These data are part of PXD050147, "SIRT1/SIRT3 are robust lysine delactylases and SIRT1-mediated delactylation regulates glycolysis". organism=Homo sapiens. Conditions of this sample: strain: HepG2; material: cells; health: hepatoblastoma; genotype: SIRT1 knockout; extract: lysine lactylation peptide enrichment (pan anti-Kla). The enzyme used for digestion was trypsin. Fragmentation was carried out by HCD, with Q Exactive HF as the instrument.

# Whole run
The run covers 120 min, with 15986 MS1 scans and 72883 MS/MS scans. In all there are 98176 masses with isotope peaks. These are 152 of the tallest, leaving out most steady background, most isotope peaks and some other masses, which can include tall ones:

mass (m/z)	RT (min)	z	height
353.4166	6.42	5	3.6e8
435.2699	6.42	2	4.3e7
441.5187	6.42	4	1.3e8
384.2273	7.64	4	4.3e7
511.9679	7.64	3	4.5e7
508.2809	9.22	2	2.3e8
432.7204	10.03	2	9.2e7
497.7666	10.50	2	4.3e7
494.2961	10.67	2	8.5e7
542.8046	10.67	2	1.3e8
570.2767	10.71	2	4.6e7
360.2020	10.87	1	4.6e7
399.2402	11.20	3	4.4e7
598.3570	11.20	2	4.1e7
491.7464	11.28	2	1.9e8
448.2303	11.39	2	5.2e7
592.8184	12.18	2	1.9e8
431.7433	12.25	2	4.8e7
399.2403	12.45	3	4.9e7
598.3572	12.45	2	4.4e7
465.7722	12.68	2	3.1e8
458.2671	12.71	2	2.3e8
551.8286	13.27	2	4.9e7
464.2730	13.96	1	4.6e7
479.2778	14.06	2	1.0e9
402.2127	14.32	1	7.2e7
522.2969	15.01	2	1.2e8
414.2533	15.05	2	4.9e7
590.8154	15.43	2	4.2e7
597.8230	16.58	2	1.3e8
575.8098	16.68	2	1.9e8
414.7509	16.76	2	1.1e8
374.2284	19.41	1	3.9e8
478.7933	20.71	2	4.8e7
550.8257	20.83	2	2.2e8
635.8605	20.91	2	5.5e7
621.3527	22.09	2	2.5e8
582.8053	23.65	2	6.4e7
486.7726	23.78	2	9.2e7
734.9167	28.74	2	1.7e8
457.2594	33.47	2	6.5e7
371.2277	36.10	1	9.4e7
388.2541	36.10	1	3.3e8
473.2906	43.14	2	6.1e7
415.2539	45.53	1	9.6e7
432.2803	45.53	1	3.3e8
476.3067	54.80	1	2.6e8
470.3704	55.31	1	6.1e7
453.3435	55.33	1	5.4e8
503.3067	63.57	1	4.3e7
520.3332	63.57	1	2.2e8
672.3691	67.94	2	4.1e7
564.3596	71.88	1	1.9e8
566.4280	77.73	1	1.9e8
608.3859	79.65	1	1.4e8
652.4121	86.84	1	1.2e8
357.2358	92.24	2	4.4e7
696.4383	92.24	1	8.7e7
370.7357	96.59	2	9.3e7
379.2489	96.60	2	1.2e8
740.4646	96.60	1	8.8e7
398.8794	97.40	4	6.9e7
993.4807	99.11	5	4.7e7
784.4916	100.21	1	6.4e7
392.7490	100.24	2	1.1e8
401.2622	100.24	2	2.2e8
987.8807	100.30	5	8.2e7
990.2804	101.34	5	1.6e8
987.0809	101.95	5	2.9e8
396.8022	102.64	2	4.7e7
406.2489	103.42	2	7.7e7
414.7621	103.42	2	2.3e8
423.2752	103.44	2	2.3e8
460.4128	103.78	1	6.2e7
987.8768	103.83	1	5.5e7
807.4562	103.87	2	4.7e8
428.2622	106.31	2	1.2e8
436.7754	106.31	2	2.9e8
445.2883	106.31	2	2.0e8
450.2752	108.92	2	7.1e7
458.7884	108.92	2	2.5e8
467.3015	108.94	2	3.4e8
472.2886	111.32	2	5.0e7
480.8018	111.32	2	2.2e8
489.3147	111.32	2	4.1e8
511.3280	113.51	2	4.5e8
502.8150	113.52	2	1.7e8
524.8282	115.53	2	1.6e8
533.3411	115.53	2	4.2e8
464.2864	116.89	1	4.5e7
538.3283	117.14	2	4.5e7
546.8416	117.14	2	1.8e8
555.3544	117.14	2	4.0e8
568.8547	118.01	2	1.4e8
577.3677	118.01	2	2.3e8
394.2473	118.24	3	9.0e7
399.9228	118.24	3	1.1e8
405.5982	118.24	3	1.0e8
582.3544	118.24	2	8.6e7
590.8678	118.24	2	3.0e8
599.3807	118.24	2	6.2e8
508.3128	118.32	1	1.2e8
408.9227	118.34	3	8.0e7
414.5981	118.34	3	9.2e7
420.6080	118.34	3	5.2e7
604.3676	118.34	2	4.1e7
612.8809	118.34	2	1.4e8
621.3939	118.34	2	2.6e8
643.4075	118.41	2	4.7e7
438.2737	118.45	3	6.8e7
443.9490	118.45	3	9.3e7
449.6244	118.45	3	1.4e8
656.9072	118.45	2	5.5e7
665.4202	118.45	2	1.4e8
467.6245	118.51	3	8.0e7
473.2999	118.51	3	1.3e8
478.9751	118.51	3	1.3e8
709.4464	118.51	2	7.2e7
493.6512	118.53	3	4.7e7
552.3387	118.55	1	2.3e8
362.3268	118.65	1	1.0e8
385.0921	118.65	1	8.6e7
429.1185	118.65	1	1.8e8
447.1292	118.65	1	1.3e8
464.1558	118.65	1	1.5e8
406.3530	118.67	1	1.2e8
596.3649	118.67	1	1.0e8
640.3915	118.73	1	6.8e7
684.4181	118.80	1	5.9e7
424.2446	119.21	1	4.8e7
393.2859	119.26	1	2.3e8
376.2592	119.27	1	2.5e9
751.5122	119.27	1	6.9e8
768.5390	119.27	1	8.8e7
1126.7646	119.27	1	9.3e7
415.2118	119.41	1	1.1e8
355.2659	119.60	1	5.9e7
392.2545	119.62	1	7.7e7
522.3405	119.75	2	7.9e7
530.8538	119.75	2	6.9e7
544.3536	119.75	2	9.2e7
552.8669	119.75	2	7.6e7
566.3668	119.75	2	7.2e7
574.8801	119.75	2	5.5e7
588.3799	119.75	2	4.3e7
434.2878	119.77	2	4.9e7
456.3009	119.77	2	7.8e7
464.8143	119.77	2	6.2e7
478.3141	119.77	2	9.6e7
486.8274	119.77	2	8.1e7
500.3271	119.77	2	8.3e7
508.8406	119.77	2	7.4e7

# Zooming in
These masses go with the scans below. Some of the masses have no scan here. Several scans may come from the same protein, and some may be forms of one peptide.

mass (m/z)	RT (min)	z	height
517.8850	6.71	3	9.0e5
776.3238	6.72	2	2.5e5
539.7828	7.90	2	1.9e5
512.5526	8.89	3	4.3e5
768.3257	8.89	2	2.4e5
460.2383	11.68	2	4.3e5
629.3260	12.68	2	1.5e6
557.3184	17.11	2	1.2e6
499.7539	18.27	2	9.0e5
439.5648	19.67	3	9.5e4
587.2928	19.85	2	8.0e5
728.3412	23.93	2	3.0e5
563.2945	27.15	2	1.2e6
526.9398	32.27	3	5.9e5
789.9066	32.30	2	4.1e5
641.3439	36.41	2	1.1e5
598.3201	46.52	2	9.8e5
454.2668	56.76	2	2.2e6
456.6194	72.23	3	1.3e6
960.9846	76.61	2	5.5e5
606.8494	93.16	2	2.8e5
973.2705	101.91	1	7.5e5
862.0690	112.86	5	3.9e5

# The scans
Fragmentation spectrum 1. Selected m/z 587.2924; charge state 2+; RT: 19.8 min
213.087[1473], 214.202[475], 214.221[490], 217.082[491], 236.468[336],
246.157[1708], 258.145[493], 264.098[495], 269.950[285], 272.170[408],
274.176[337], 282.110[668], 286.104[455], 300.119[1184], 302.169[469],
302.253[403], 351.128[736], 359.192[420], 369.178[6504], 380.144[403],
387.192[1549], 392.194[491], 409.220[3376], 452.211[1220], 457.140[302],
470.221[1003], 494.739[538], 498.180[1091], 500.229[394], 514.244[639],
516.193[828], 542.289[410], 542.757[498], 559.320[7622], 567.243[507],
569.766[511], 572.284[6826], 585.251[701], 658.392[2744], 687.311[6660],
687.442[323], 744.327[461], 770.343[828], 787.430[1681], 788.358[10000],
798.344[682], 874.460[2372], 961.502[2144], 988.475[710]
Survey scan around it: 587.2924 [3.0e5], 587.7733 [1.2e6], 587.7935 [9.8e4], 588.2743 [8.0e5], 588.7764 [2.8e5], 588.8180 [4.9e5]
Call: DPSSEVPSK(lac)R
Confidence in the match: fairly confident
Not ruled out: nothing close
Protein: Structural maintenance of chromosomes protein 5 (SMC5, Q8IY18)
Matched peaks:
213.087[1473] b2, 214.202[475] ?, 214.221[490] ?, 217.082[491] ?, 236.468[336] ?,
246.157[1708] ?, 258.145[493] ?, 264.098[495] ?, 269.950[285] ?, 272.170[408] ?,
274.176[337] ?, 282.110[668] b3-H2O, 286.104[455] ?, 300.119[1184] b3, 302.169[469] ?,
302.253[403] ?, 351.128[736] ?, 359.192[420] ?, 369.178[6504] ?, 380.144[403] ?,
387.192[1549] ?, 392.194[491] ?, 409.220[3376] ?, 452.211[1220] ?, 457.140[302] ?,
470.221[1003] ?, 494.739[538] ?, 498.180[1091] b5-H2O, 500.229[394] b9 2+, 514.244[639] ?,
516.193[828] b5, 542.289[410] y4-NH3, 542.757[498] ?, 559.320[7622] y4, 567.243[507] ?,
569.766[511] ?, 572.284[6826] ?, 585.251[701] ?, 658.392[2744] y5, 687.311[6660] ?,
687.442[323] ?, 744.327[461] ?, 770.343[828] ?, 787.430[1681] y6, 788.358[10000] ?,
798.344[682] ?, 874.460[2372] y7, 961.502[2144] y8, 988.475[710] ?

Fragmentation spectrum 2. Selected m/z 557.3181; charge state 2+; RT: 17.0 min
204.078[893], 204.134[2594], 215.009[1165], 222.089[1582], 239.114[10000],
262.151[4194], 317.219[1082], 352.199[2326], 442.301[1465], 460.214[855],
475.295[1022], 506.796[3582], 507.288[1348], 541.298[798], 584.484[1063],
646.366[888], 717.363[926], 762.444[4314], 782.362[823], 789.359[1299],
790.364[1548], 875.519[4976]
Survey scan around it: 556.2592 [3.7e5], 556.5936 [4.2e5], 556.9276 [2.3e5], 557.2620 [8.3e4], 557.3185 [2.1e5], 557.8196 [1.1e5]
Call: THISK(lac)GTLGK
Confidence in the match: leaning
Not ruled out: nothing close
Protein: X-ray repair cross-complementing protein 6 (XRCC6, P12956), if the peptide is right
Matched peaks:
204.078[893] ?, 204.134[2594] y2, 215.009[1165] ?, 222.089[1582] ?, 239.114[10000] b2,
262.151[4194] ?, 317.219[1082] y3, 352.199[2326] b3, 442.301[1465] ?, 460.214[855] ?,
475.295[1022] y5, 506.796[3582] y9 2+, 507.288[1348] ?, 541.298[798] ?, 584.484[1063] ?,
646.366[888] ?, 717.363[926] ?, 762.444[4314] y7, 782.362[823] ?, 789.359[1299] ?,
790.364[1548] ?, 875.519[4976] y8

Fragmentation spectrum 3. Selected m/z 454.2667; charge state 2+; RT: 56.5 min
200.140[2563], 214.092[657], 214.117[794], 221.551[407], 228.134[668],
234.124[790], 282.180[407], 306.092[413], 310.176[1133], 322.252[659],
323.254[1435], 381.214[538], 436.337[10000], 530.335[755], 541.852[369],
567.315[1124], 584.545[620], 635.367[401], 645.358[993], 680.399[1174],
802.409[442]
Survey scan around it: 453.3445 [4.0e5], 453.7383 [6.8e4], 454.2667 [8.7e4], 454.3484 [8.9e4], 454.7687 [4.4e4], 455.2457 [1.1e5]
Call: unidentified

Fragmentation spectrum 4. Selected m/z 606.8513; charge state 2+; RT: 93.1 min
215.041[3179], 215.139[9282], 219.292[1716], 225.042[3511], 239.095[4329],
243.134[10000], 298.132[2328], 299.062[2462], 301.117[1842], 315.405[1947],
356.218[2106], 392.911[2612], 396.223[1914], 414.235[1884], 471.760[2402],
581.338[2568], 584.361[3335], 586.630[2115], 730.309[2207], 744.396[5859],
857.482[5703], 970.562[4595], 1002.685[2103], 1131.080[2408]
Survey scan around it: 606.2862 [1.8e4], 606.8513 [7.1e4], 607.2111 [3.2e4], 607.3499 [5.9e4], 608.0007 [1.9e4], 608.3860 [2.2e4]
Call: LELLYK(lac)SFK
Confidence in the match: leaning
Not ruled out: LELLYKSFK(lac), doubtful
Positional isomers that this scan does not fully resolve.
Protein: Pre-mRNA-splicing factor SLU7 (SLU7, O95391)
Matched peaks (top candidate):
215.041[3179] ?, 215.139[9282] a2, 219.292[1716] ?, 225.042[3511] ?, 239.095[4329] ?,
243.134[10000] b2, 298.132[2328] ?, 299.062[2462] ?, 301.117[1842] ?, 315.405[1947] ?,
356.218[2106] b3, 392.911[2612] ?, 396.223[1914] ?, 414.235[1884] ?, 471.760[2402] ?,
581.338[2568] y4, 584.361[3335] ?, 586.630[2115] ?, 730.309[2207] ?, 744.396[5859] y5,
857.482[5703] y6, 970.562[4595] y7, 1002.685[2103] ?, 1131.080[2408] ?

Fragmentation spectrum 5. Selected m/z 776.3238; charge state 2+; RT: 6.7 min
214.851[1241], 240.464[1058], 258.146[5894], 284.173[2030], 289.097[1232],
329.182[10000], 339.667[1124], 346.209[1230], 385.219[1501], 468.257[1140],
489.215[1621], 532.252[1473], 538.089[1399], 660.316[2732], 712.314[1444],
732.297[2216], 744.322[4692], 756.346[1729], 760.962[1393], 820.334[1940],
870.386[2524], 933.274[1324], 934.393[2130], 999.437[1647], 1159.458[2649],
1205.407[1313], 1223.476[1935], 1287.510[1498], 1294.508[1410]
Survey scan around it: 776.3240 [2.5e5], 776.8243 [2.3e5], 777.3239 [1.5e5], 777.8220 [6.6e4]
Call: K(lac)GAC(cam)ENC(cam)GAM(ox)THK
Confidence in the match: fairly confident
Not ruled out: nothing close
Protein: Pre-mRNA-splicing factor SLU7 (SLU7, O95391)
Matched peaks:
214.851[1241] ?, 240.464[1058] ?, 258.146[5894] b2, 284.173[2030] y2, 289.097[1232] internal-GAC(cam),
329.182[10000] b3, 339.667[1124] ?, 346.209[1230] ?, 385.219[1501] y3, 468.257[1140] y4-CH4SO,
489.215[1621] b4, 532.252[1473] y4, 538.089[1399] ?, 660.316[2732] y6, 712.314[1444] ?,
732.297[2216] b6, 744.322[4692] precursor-CH4SO 2+, 756.346[1729] y7-CH4SO, 760.962[1393] ?, 820.334[1940] y7,
870.386[2524] y8-CH4SO, 933.274[1324] ?, 934.393[2130] y8, 999.437[1647] y9-CH4SO, 1159.458[2649] ?,
1205.407[1313] ?, 1223.476[1935] y10, 1287.510[1498] ?, 1294.508[1410] y11

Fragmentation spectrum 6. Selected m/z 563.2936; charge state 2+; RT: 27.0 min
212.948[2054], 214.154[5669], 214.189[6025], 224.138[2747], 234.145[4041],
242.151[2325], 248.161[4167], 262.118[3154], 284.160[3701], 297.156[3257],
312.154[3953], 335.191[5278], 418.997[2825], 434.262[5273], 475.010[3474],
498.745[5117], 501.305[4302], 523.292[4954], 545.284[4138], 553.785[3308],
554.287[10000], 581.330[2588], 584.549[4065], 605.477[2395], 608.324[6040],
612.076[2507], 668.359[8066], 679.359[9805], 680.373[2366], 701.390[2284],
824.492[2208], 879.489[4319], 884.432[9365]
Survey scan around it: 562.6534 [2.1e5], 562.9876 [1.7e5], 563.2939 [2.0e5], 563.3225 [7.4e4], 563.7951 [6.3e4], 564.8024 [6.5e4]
Call: QLSESFK(lac)SK
Confidence in the match: fairly confident
Not ruled out: nothing close
Protein: FACT complex subunit SSRP1 (SSRP1, Q08945)
Matched peaks:
212.948[2054] ?, 214.154[5669] a2, 214.189[6025] ?, 224.138[2747] b2-H2O, 234.145[4041] y2,
242.151[2325] b2, 248.161[4167] ?, 262.118[3154] ?, 284.160[3701] ?, 297.156[3257] ?,
312.154[3953] b3-NH3, 335.191[5278] ?, 418.997[2825] ?, 434.262[5273] y3, 475.010[3474] ?,
498.745[5117] ?, 501.305[4302] ?, 523.292[4954] ?, 545.284[4138] ?, 553.785[3308] ?,
554.287[10000] precursor-H2O 2+, 581.330[2588] y4, 584.549[4065] ?, 605.477[2395] ?, 608.324[6040] ?,
612.076[2507] ?, 668.359[8066] y5, 679.359[9805] ?, 680.373[2366] ?, 701.390[2284] ?,
824.492[2208] ?, 879.489[4319] ?, 884.432[9365] y7

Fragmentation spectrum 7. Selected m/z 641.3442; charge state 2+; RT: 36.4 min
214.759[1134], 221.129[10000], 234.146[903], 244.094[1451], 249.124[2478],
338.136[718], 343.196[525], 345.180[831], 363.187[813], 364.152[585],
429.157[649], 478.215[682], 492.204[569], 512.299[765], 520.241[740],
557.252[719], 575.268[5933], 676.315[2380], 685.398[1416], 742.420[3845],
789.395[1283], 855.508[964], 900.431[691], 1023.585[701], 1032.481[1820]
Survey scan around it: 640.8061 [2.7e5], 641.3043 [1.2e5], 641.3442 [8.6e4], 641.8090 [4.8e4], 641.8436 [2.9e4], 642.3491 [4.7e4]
Call: EEPALGPAK(lac)AAR
Confidence in the match: doubtful
Not ruled out: nothing close
Protein: Single-minded homolog 2 (SIM2, Q14190), if the peptide is right
Matched peaks:
214.759[1134] ?, 221.129[10000] ?, 234.146[903] ?, 244.094[1451] ?, 249.124[2478] ?,
338.136[718] b3-H2O, 343.196[525] ?, 345.180[831] ?, 363.187[813] ?, 364.152[585] ?,
429.157[649] ?, 478.215[682] ?, 492.204[569] ?, 512.299[765] y10 2+, 520.241[740] ?,
557.252[719] ?, 575.268[5933] ?, 676.315[2380] ?, 685.398[1416] y6, 742.420[3845] y7,
789.395[1283] ?, 855.508[964] y8, 900.431[691] ?, 1023.585[701] y10, 1032.481[1820] ?

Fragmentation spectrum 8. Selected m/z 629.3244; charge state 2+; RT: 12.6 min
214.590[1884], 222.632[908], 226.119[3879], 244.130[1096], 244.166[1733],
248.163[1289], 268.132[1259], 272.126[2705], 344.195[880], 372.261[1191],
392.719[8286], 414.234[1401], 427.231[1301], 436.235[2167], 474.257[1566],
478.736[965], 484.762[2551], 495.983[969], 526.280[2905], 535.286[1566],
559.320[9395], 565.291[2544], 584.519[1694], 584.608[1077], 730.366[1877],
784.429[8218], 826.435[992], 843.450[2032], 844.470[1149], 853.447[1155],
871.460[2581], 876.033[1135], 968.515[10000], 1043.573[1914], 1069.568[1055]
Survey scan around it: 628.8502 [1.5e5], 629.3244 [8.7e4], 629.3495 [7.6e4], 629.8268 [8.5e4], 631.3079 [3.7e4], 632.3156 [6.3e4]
Call: TSTPSPQPSK(lac)R
Confidence in the match: fairly confident
Not ruled out: nothing close
Protein: Structural maintenance of chromosomes protein 5 (SMC5, Q8IY18)
Matched peaks:
214.590[1884] ?, 222.632[908] ?, 226.119[3879] internal-PQ, 244.130[1096] ?, 244.166[1733] ?,
248.163[1289] ?, 268.132[1259] ?, 272.126[2705] b3-H2O, 344.195[880] y5 2+, 372.261[1191] ?,
392.719[8286] y6 2+, 414.234[1401] ?, 427.231[1301] y7-H2O 2+, 436.235[2167] y7 2+, 474.257[1566] ?,
478.736[965] ?, 484.762[2551] y8 2+, 495.983[969] ?, 526.280[2905] y9-H2O 2+, 535.286[1566] y9 2+,
559.320[9395] y4, 565.291[2544] ?, 584.519[1694] ?, 584.608[1077] ?, 730.366[1877] ?,
784.429[8218] y6, 826.435[992] ?, 843.450[2032] ?, 844.470[1149] ?, 853.447[1155] y7-H2O,
871.460[2581] y7, 876.033[1135] ?, 968.515[10000] y8, 1043.573[1914] ?, 1069.568[1055] y9

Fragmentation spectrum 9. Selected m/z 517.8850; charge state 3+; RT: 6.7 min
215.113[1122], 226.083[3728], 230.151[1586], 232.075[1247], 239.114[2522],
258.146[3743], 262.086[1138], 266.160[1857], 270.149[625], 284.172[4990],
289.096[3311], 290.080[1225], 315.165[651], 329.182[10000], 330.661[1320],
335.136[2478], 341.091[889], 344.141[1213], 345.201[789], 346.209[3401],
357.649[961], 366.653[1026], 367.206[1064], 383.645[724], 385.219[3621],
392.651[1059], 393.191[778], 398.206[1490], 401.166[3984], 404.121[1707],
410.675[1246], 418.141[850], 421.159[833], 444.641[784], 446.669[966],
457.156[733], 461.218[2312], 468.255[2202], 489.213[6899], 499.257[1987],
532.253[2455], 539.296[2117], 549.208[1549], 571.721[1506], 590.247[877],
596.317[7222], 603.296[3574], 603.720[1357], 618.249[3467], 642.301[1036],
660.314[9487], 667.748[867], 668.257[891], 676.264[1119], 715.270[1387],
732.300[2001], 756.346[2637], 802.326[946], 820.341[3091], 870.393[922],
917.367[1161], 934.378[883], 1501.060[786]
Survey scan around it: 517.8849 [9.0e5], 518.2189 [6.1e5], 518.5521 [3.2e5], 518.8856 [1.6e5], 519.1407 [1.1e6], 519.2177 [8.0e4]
Same neutral mass as scan 5, at another charge and at about the same time. The peaks in common include scan 5's b4, b6, y2, y3, y4, y6, y7 and y8.
Call: K(lac)GAC(cam)ENC(cam)GAM(ox)THK
Confidence in the match: fairly confident
Not ruled out: nothing close
Protein: Pre-mRNA-splicing factor SLU7 (SLU7, O95391)
Matched peaks:
215.113[1122] ?, 226.083[3728] ?, 230.151[1586] a2, 232.075[1247] internal-AC(cam), 239.114[2522] internal-TH,
258.146[3743] b2, 262.086[1138] internal-C(cam)E-CO, 266.160[1857] y2-H2O, 270.149[625] ?, 284.172[4990] y2,
289.096[3311] internal-GAC(cam), 290.080[1225] internal-C(cam)E, 315.165[651] ?, 329.182[10000] b3, 330.661[1320] y6 2+,
335.136[2478] ?, 341.091[889] ?, 344.141[1213] ?, 345.201[789] ?, 346.209[3401] ?,
357.649[961] b6-H2O 2+, 366.653[1026] b6 2+, 367.206[1064] y3-H2O, 383.645[724] ?, 385.219[3621] y3,
392.651[1059] ?, 393.191[778] ?, 398.206[1490] ?, 401.166[3984] ?, 404.121[1707] internal-C(cam)EN,
410.675[1246] y7 2+, 418.141[850] internal-GAC(cam)E, 421.159[833] ?, 444.641[784] ?, 446.669[966] b7 2+,
457.156[733] ?, 461.218[2312] a4, 468.255[2202] y4-CH4SO, 489.213[6899] b4, 499.257[1987] ?,
532.253[2455] y4, 539.296[2117] y5-CH4SO, 549.208[1549] ?, 571.721[1506] ?, 590.247[877] ?,
596.317[7222] y6-CH4SO, 603.296[3574] y5, 603.720[1357] y10-NH3 2+, 618.249[3467] b5, 642.301[1036] y6-H2O,
660.314[9487] y6, 667.748[867] y12-NH3 2+, 668.257[891] ?, 676.264[1119] y12 2+, 715.270[1387] b6-NH3,
732.300[2001] b6, 756.346[2637] y7-CH4SO, 802.326[946] y7-H2O, 820.341[3091] y7, 870.393[922] y8-CH4SO,
917.367[1161] y8-NH3, 934.378[883] y8, 1501.060[786] ?

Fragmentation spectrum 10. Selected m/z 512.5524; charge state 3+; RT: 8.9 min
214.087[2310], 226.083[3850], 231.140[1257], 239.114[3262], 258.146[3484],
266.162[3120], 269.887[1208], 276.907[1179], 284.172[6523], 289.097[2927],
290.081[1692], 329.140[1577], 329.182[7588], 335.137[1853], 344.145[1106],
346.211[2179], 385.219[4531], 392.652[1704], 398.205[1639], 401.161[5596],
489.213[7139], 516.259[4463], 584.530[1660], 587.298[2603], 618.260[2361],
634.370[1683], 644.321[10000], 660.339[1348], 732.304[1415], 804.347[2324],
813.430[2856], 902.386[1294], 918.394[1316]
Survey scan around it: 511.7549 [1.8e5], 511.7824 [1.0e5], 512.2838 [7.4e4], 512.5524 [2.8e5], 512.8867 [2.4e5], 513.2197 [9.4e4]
Against scan 5, this peptide measures about 16.00 Da lighter. Shared peaks include scan 5's b2, b3, b4, b6, y2 and y3. Shifted by that mass: that scan's y4 to 516.259, y6 to 644.321, y7 to 804.347, y8 to 918.394.
Call: K(lac)GAC(cam)ENC(cam)GAMTHK
Confidence in the match: fairly confident
Not ruled out: nothing close
Protein: Pre-mRNA-splicing factor SLU7 (SLU7, O95391)
Matched peaks:
214.087[2310] ?, 226.083[3850] ?, 231.140[1257] ?, 239.114[3262] internal-TH, 258.146[3484] b2,
266.162[3120] y2-H2O, 269.887[1208] ?, 276.907[1179] ?, 284.172[6523] y2, 289.097[2927] internal-GAC(cam),
290.081[1692] internal-C(cam)E, 329.140[1577] ?, 329.182[7588] b3, 335.137[1853] ?, 344.145[1106] ?,
346.211[2179] ?, 385.219[4531] y3, 392.652[1704] ?, 398.205[1639] ?, 401.161[5596] ?,
489.213[7139] b4, 516.259[4463] y4, 584.530[1660] ?, 587.298[2603] y5, 618.260[2361] b5,
634.370[1683] ?, 644.321[10000] y6, 660.339[1348] ?, 732.304[1415] b6, 804.347[2324] y7,
813.430[2856] ?, 902.386[1294] ?, 918.394[1316] y8

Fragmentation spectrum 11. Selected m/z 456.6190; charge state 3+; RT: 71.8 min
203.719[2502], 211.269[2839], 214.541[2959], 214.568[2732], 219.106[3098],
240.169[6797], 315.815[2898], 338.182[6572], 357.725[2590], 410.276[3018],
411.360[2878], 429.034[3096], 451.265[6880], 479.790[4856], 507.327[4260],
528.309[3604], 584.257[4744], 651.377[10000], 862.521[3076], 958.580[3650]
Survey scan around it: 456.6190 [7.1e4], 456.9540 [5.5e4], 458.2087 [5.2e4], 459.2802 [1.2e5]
Call: ALKPPPIK(lac)LYR
Confidence in the match: leaning
Not ruled out: nothing close
Protein: X-ray repair cross-complementing protein 6 (XRCC6, P12956), if the peptide is right
Matched peaks:
203.719[2502] ?, 211.269[2839] ?, 214.541[2959] ?, 214.568[2732] ?, 219.106[3098] ?,
240.169[6797] ?, 315.815[2898] ?, 338.182[6572] y2, 357.725[2590] ?, 410.276[3018] b4,
411.360[2878] ?, 429.034[3096] ?, 451.265[6880] y3, 479.790[4856] y7 2+, 507.327[4260] b5,
528.309[3604] y8 2+, 584.257[4744] ?, 651.377[10000] y4, 862.521[3076] ?, 958.580[3650] y7

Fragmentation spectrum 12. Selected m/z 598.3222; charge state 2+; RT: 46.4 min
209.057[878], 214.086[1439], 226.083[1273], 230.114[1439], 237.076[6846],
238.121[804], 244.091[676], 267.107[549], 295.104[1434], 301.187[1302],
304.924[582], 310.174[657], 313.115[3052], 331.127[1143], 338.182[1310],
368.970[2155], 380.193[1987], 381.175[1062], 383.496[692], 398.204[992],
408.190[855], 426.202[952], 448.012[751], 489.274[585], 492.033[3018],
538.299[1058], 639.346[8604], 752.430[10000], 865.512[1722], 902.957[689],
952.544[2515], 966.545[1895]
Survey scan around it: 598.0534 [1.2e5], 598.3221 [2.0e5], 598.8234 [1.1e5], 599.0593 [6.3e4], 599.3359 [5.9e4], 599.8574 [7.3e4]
Call: ENSIITK(lac)YR
Confidence in the match: fairly confident
Not ruled out: nothing close
Protein: Pre-mRNA-splicing factor SLU7 (SLU7, O95391)
Matched peaks:
209.057[878] ?, 214.086[1439] ?, 226.083[1273] b2-H2O, 230.114[1439] ?, 237.076[6846] ?,
238.121[804] ?, 244.091[676] b2, 267.107[549] ?, 295.104[1434] ?, 301.187[1302] ?,
304.924[582] ?, 310.174[657] ?, 313.115[3052] b3-H2O, 331.127[1143] b3, 338.182[1310] y2,
368.970[2155] ?, 380.193[1987] ?, 381.175[1062] ?, 383.496[692] ?, 398.204[992] ?,
408.190[855] ?, 426.202[952] b4-H2O, 448.012[751] ?, 489.274[585] ?, 492.033[3018] ?,
538.299[1058] y3, 639.346[8604] y4, 752.430[10000] y5, 865.512[1722] y6, 902.957[689] ?,
952.544[2515] y7, 966.545[1895] ?

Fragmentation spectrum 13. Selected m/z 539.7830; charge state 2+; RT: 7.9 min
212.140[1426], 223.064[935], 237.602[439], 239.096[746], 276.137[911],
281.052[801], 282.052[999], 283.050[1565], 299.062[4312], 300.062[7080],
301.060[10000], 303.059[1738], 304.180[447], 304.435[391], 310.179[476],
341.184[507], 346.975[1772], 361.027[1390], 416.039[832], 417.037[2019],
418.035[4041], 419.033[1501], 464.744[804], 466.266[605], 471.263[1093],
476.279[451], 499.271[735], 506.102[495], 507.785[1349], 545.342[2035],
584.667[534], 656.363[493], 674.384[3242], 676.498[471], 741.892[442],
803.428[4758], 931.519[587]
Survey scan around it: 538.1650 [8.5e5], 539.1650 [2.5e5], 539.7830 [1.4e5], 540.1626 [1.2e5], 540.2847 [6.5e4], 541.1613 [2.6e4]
Call: M(ox)KEEGK(lac)IR
Confidence in the match: leaning
Not ruled out: nothing close
Protein: FACT complex subunit SSRP1 (SSRP1, Q08945), if the peptide is right
Matched peaks:
212.140[1426] b2-CH4SO, 223.064[935] ?, 237.602[439] ?, 239.096[746] ?, 276.137[911] b2,
281.052[801] ?, 282.052[999] ?, 283.050[1565] ?, 299.062[4312] ?, 300.062[7080] ?,
301.060[10000] ?, 303.059[1738] ?, 304.180[447] ?, 304.435[391] ?, 310.179[476] ?,
341.184[507] b3-CH4SO, 346.975[1772] ?, 361.027[1390] ?, 416.039[832] ?, 417.037[2019] ?,
418.035[4041] ?, 419.033[1501] ?, 464.744[804] ?, 466.266[605] y7 2+, 471.263[1093] ?,
476.279[451] ?, 499.271[735] ?, 506.102[495] ?, 507.785[1349] precursor-CH4SO 2+, 545.342[2035] y4,
584.667[534] ?, 656.363[493] ?, 674.384[3242] y5, 676.498[471] ?, 741.892[442] ?,
803.428[4758] y6, 931.519[587] y7

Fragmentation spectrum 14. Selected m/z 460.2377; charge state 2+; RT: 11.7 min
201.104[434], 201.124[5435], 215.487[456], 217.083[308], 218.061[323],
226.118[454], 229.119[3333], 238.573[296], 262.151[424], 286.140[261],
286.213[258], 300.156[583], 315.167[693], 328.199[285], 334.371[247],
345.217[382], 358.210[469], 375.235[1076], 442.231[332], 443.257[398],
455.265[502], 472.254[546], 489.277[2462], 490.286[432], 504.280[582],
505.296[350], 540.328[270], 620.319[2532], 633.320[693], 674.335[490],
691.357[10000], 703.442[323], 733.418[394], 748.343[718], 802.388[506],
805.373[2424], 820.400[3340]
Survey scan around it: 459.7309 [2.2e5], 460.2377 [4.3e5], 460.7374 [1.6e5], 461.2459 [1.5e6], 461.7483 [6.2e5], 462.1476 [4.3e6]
Call: VEAMNK(lac)R
Confidence in the match: leaning
Not ruled out: nothing close
Protein: X-ray repair cross-complementing protein 6 (XRCC6, P12956), if the peptide is right
Matched peaks:
201.104[434] ?, 201.124[5435] a2, 215.487[456] ?, 217.083[308] ?, 218.061[323] ?,
226.118[454] ?, 229.119[3333] b2, 238.573[296] ?, 262.151[424] ?, 286.140[261] ?,
286.213[258] ?, 300.156[583] b3, 315.167[693] internal-NK(lac), 328.199[285] ?, 334.371[247] ?,
345.217[382] ?, 358.210[469] y2-NH3, 375.235[1076] y2, 442.231[332] ?, 443.257[398] ?,
455.265[502] ?, 472.254[546] y3-NH3, 489.277[2462] y3, 490.286[432] ?, 504.280[582] ?,
505.296[350] ?, 540.328[270] ?, 620.319[2532] y4, 633.320[693] ?, 674.335[490] y5-NH3,
691.357[10000] y5, 703.442[323] ?, 733.418[394] ?, 748.343[718] ?, 802.388[506] y6-H2O,
805.373[2424] ?, 820.400[3340] y6

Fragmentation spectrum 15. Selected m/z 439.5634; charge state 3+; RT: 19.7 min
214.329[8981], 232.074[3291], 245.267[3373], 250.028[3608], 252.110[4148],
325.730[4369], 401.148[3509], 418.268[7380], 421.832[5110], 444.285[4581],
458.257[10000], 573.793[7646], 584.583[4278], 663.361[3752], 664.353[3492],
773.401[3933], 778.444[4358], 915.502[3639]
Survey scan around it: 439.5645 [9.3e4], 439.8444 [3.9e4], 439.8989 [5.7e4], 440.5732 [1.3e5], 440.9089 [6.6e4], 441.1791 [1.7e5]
Call: AVAC(cam)HNFVK(lac)AK
Confidence in the match: doubtful
Not ruled out: AVAC(cam)HNFVKAK(lac), doubtful
Positional isomers that this scan does not fully resolve.
Protein: Protein FAM204A (FAM204A, Q9H8W3), if the peptide is right
Matched peaks (top candidate):
214.329[8981] ?, 232.074[3291] ?, 245.267[3373] ?, 250.028[3608] ?, 252.110[4148] ?,
325.730[4369] ?, 401.148[3509] ?, 418.268[7380] y3, 421.832[5110] ?, 444.285[4581] ?,
458.257[10000] y7 2+, 573.793[7646] y9 2+, 584.583[4278] ?, 663.361[3752] ?, 664.353[3492] ?,
773.401[3933] ?, 778.444[4358] y6, 915.502[3639] y7

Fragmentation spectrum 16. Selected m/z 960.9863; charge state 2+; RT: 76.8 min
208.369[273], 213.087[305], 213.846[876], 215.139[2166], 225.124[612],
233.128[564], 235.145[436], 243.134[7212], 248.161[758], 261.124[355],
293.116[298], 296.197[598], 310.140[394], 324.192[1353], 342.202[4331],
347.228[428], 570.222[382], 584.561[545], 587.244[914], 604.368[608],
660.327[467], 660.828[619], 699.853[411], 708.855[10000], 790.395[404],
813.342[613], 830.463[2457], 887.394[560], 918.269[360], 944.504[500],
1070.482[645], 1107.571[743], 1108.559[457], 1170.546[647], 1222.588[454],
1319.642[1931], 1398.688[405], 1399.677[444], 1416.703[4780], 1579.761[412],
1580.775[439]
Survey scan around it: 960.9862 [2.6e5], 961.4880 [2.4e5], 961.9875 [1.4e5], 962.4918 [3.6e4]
Call: ELVYPPDYNPEGK(lac)VTK
Confidence in the match: leaning
Not ruled out: nothing close
Protein: X-ray repair cross-complementing protein 6 (XRCC6, P12956), if the peptide is right
Matched peaks:
208.369[273] ?, 213.087[305] internal-PD, 213.846[876] ?, 215.139[2166] a2, 225.124[612] b2-H2O,
233.128[564] internal-YP-CO, 235.145[436] ?, 243.134[7212] b2, 248.161[758] y2, 261.124[355] internal-YP,
293.116[298] ?, 296.197[598] ?, 310.140[394] internal-PPD, 324.192[1353] b3-H2O, 342.202[4331] b3,
347.228[428] y3, 570.222[382] ?, 584.561[545] ?, 587.244[914] internal-PPDYN, 604.368[608] y5,
660.327[467] y11 2+, 660.828[619] y11 2+ isotope, 699.853[411] y12-H2O 2+, 708.855[10000] y12 2+, 790.395[404] y13 2+,
813.342[613] ?, 830.463[2457] y7, 887.394[560] ?, 918.269[360] ?, 944.504[500] y8,
1070.482[645] ?, 1107.571[743] y9, 1108.559[457] ?, 1170.546[647] b10-H2O, 1222.588[454] y10,
1319.642[1931] y11, 1398.688[405] y12-H2O, 1399.677[444] y12-NH3, 1416.703[4780] y12, 1579.761[412] y13,
1580.775[439] y13 isotope

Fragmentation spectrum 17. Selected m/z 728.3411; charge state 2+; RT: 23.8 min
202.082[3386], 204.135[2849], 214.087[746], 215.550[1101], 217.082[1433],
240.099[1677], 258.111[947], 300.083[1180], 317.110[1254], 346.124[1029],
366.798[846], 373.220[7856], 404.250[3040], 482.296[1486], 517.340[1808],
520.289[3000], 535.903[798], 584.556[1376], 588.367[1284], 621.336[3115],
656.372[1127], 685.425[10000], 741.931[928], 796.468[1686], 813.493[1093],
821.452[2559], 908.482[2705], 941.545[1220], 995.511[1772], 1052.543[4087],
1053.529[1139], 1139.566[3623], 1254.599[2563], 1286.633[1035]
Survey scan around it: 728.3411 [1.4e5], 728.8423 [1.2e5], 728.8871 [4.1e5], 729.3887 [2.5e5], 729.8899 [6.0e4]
Call: NSDSGSSK(lac)TFPTR
Confidence in the match: leaning
Not ruled out: nothing close
Protein: Pumilio homolog 3 (PUM3, Q15397), if the peptide is right
Matched peaks:
202.082[3386] b2, 204.135[2849] ?, 214.087[746] ?, 215.550[1101] ?, 217.082[1433] ?,
240.099[1677] ?, 258.111[947] ?, 300.083[1180] b3-NH3, 317.110[1254] b3, 346.124[1029] ?,
366.798[846] ?, 373.220[7856] y3, 404.250[3040] ?, 482.296[1486] ?, 517.340[1808] ?,
520.289[3000] y4, 535.903[798] ?, 584.556[1376] ?, 588.367[1284] ?, 621.336[3115] y5,
656.372[1127] ?, 685.425[10000] ?, 741.931[928] ?, 796.468[1686] ?, 813.493[1093] ?,
821.452[2559] y6, 908.482[2705] y7, 941.545[1220] ?, 995.511[1772] y8, 1052.543[4087] y9,
1053.529[1139] ?, 1139.566[3623] y10, 1254.599[2563] y11, 1286.633[1035] ?

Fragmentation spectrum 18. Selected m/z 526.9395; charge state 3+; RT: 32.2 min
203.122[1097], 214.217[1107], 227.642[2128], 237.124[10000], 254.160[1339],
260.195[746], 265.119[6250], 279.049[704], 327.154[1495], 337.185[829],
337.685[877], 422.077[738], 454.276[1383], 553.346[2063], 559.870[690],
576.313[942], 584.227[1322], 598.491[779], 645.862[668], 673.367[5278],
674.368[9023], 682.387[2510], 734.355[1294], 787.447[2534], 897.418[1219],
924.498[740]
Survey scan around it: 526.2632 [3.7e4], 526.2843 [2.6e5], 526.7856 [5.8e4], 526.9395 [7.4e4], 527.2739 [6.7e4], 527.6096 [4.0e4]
Call: RPK(lac)VEYSEEELK
Confidence in the match: leaning
Not ruled out: nothing close
Protein: X-ray repair cross-complementing protein 6 (XRCC6, P12956), if the peptide is right
Matched peaks:
203.122[1097] ?, 214.217[1107] ?, 227.642[2128] b3 2+, 237.124[10000] ?, 254.160[1339] b2,
260.195[746] y2, 265.119[6250] ?, 279.049[704] ?, 327.154[1495] ?, 337.185[829] ?,
337.685[877] ?, 422.077[738] ?, 454.276[1383] b3, 553.346[2063] b4, 559.870[690] ?,
576.313[942] ?, 584.227[1322] ?, 598.491[779] ?, 645.862[668] ?, 673.367[5278] ?,
674.368[9023] ?, 682.387[2510] b5, 734.355[1294] y6, 787.447[2534] ?, 897.418[1219] y7,
924.498[740] ?

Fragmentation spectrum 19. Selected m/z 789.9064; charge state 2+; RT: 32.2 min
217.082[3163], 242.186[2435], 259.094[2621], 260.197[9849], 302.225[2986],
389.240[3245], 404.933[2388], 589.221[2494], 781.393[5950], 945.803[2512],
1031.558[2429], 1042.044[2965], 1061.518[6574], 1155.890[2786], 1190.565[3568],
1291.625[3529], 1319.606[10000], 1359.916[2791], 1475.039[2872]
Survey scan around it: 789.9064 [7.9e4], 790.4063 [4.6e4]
Call: RPK(lac)VEYSEEELK
Confidence in the match: tentative
Not ruled out: nothing close
Protein: X-ray repair cross-complementing protein 6 (XRCC6, P12956), if the peptide is right
Matched peaks:
217.082[3163] internal-SE, 242.186[2435] y2-H2O, 259.094[2621] internal-EE, 260.197[9849] y2, 302.225[2986] ?,
389.240[3245] y3, 404.933[2388] ?, 589.221[2494] ?, 781.393[5950] precursor-NH3 2+, 945.803[2512] ?,
1031.558[2429] ?, 1042.044[2965] ?, 1061.518[6574] b8, 1155.890[2786] ?, 1190.565[3568] b9,
1291.625[3529] ?, 1319.606[10000] b10, 1359.916[2791] ?, 1475.039[2872] ?

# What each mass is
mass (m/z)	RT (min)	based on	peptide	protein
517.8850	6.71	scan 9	K(lac)GAC(cam)ENC(cam)GAM(ox)THK	SLU7
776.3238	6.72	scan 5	K(lac)GAC(cam)ENC(cam)GAM(ox)THK	SLU7
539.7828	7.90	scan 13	M(ox)KEEGK(lac)IR (uncertain)	SSRP1, if the peptide is right
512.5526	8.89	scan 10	K(lac)GAC(cam)ENC(cam)GAMTHK	SLU7
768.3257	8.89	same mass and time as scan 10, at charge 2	K(lac)GAC(cam)ENC(cam)GAMTHK	SLU7
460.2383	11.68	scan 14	VEAMNK(lac)R (uncertain)	XRCC6, if the peptide is right
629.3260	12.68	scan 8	TSTPSPQPSK(lac)R	SMC5
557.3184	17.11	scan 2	THISK(lac)GTLGK (uncertain)	XRCC6, if the peptide is right
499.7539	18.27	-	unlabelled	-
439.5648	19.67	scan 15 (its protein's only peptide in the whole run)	AVAC(cam)HNFVK(lac)AK (only a guess)	FAM204A, if the peptide is right (rests on one peptide)
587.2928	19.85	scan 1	DPSSEVPSK(lac)R	SMC5
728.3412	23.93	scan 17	NSDSGSSK(lac)TFPTR (uncertain)	PUM3, if the peptide is right
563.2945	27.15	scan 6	QLSESFK(lac)SK	SSRP1
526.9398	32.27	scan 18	RPK(lac)VEYSEEELK (uncertain)	XRCC6, if the peptide is right
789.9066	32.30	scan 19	RPK(lac)VEYSEEELK (only a guess)	XRCC6, if the peptide is right
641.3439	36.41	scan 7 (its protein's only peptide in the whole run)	EEPALGPAK(lac)AAR (only a guess)	SIM2, if the peptide is right (rests on one peptide)
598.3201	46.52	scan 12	ENSIITK(lac)YR	SLU7
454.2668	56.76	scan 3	unlabelled	-
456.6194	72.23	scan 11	ALKPPPIK(lac)LYR (uncertain)	XRCC6, if the peptide is right
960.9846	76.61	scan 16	ELVYPPDYNPEGK(lac)VTK (uncertain)	XRCC6, if the peptide is right
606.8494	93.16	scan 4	LELLYK(lac)SFK (site uncertain)	SLU7
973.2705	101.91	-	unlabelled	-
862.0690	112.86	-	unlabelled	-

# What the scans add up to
- Scans 1 and 8: 2 peptides of Structural maintenance of chromosomes protein 5 (SMC5, Q8IY18). These scans cover residues 8-18 and 23-32 of its 1101 residues.
- Scans 4, 5, 9, 10 and 12: 3 peptides of Pre-mRNA-splicing factor SLU7 (SLU7, O95391). These scans cover residues 108-129 and 350-358 of its 586 residues.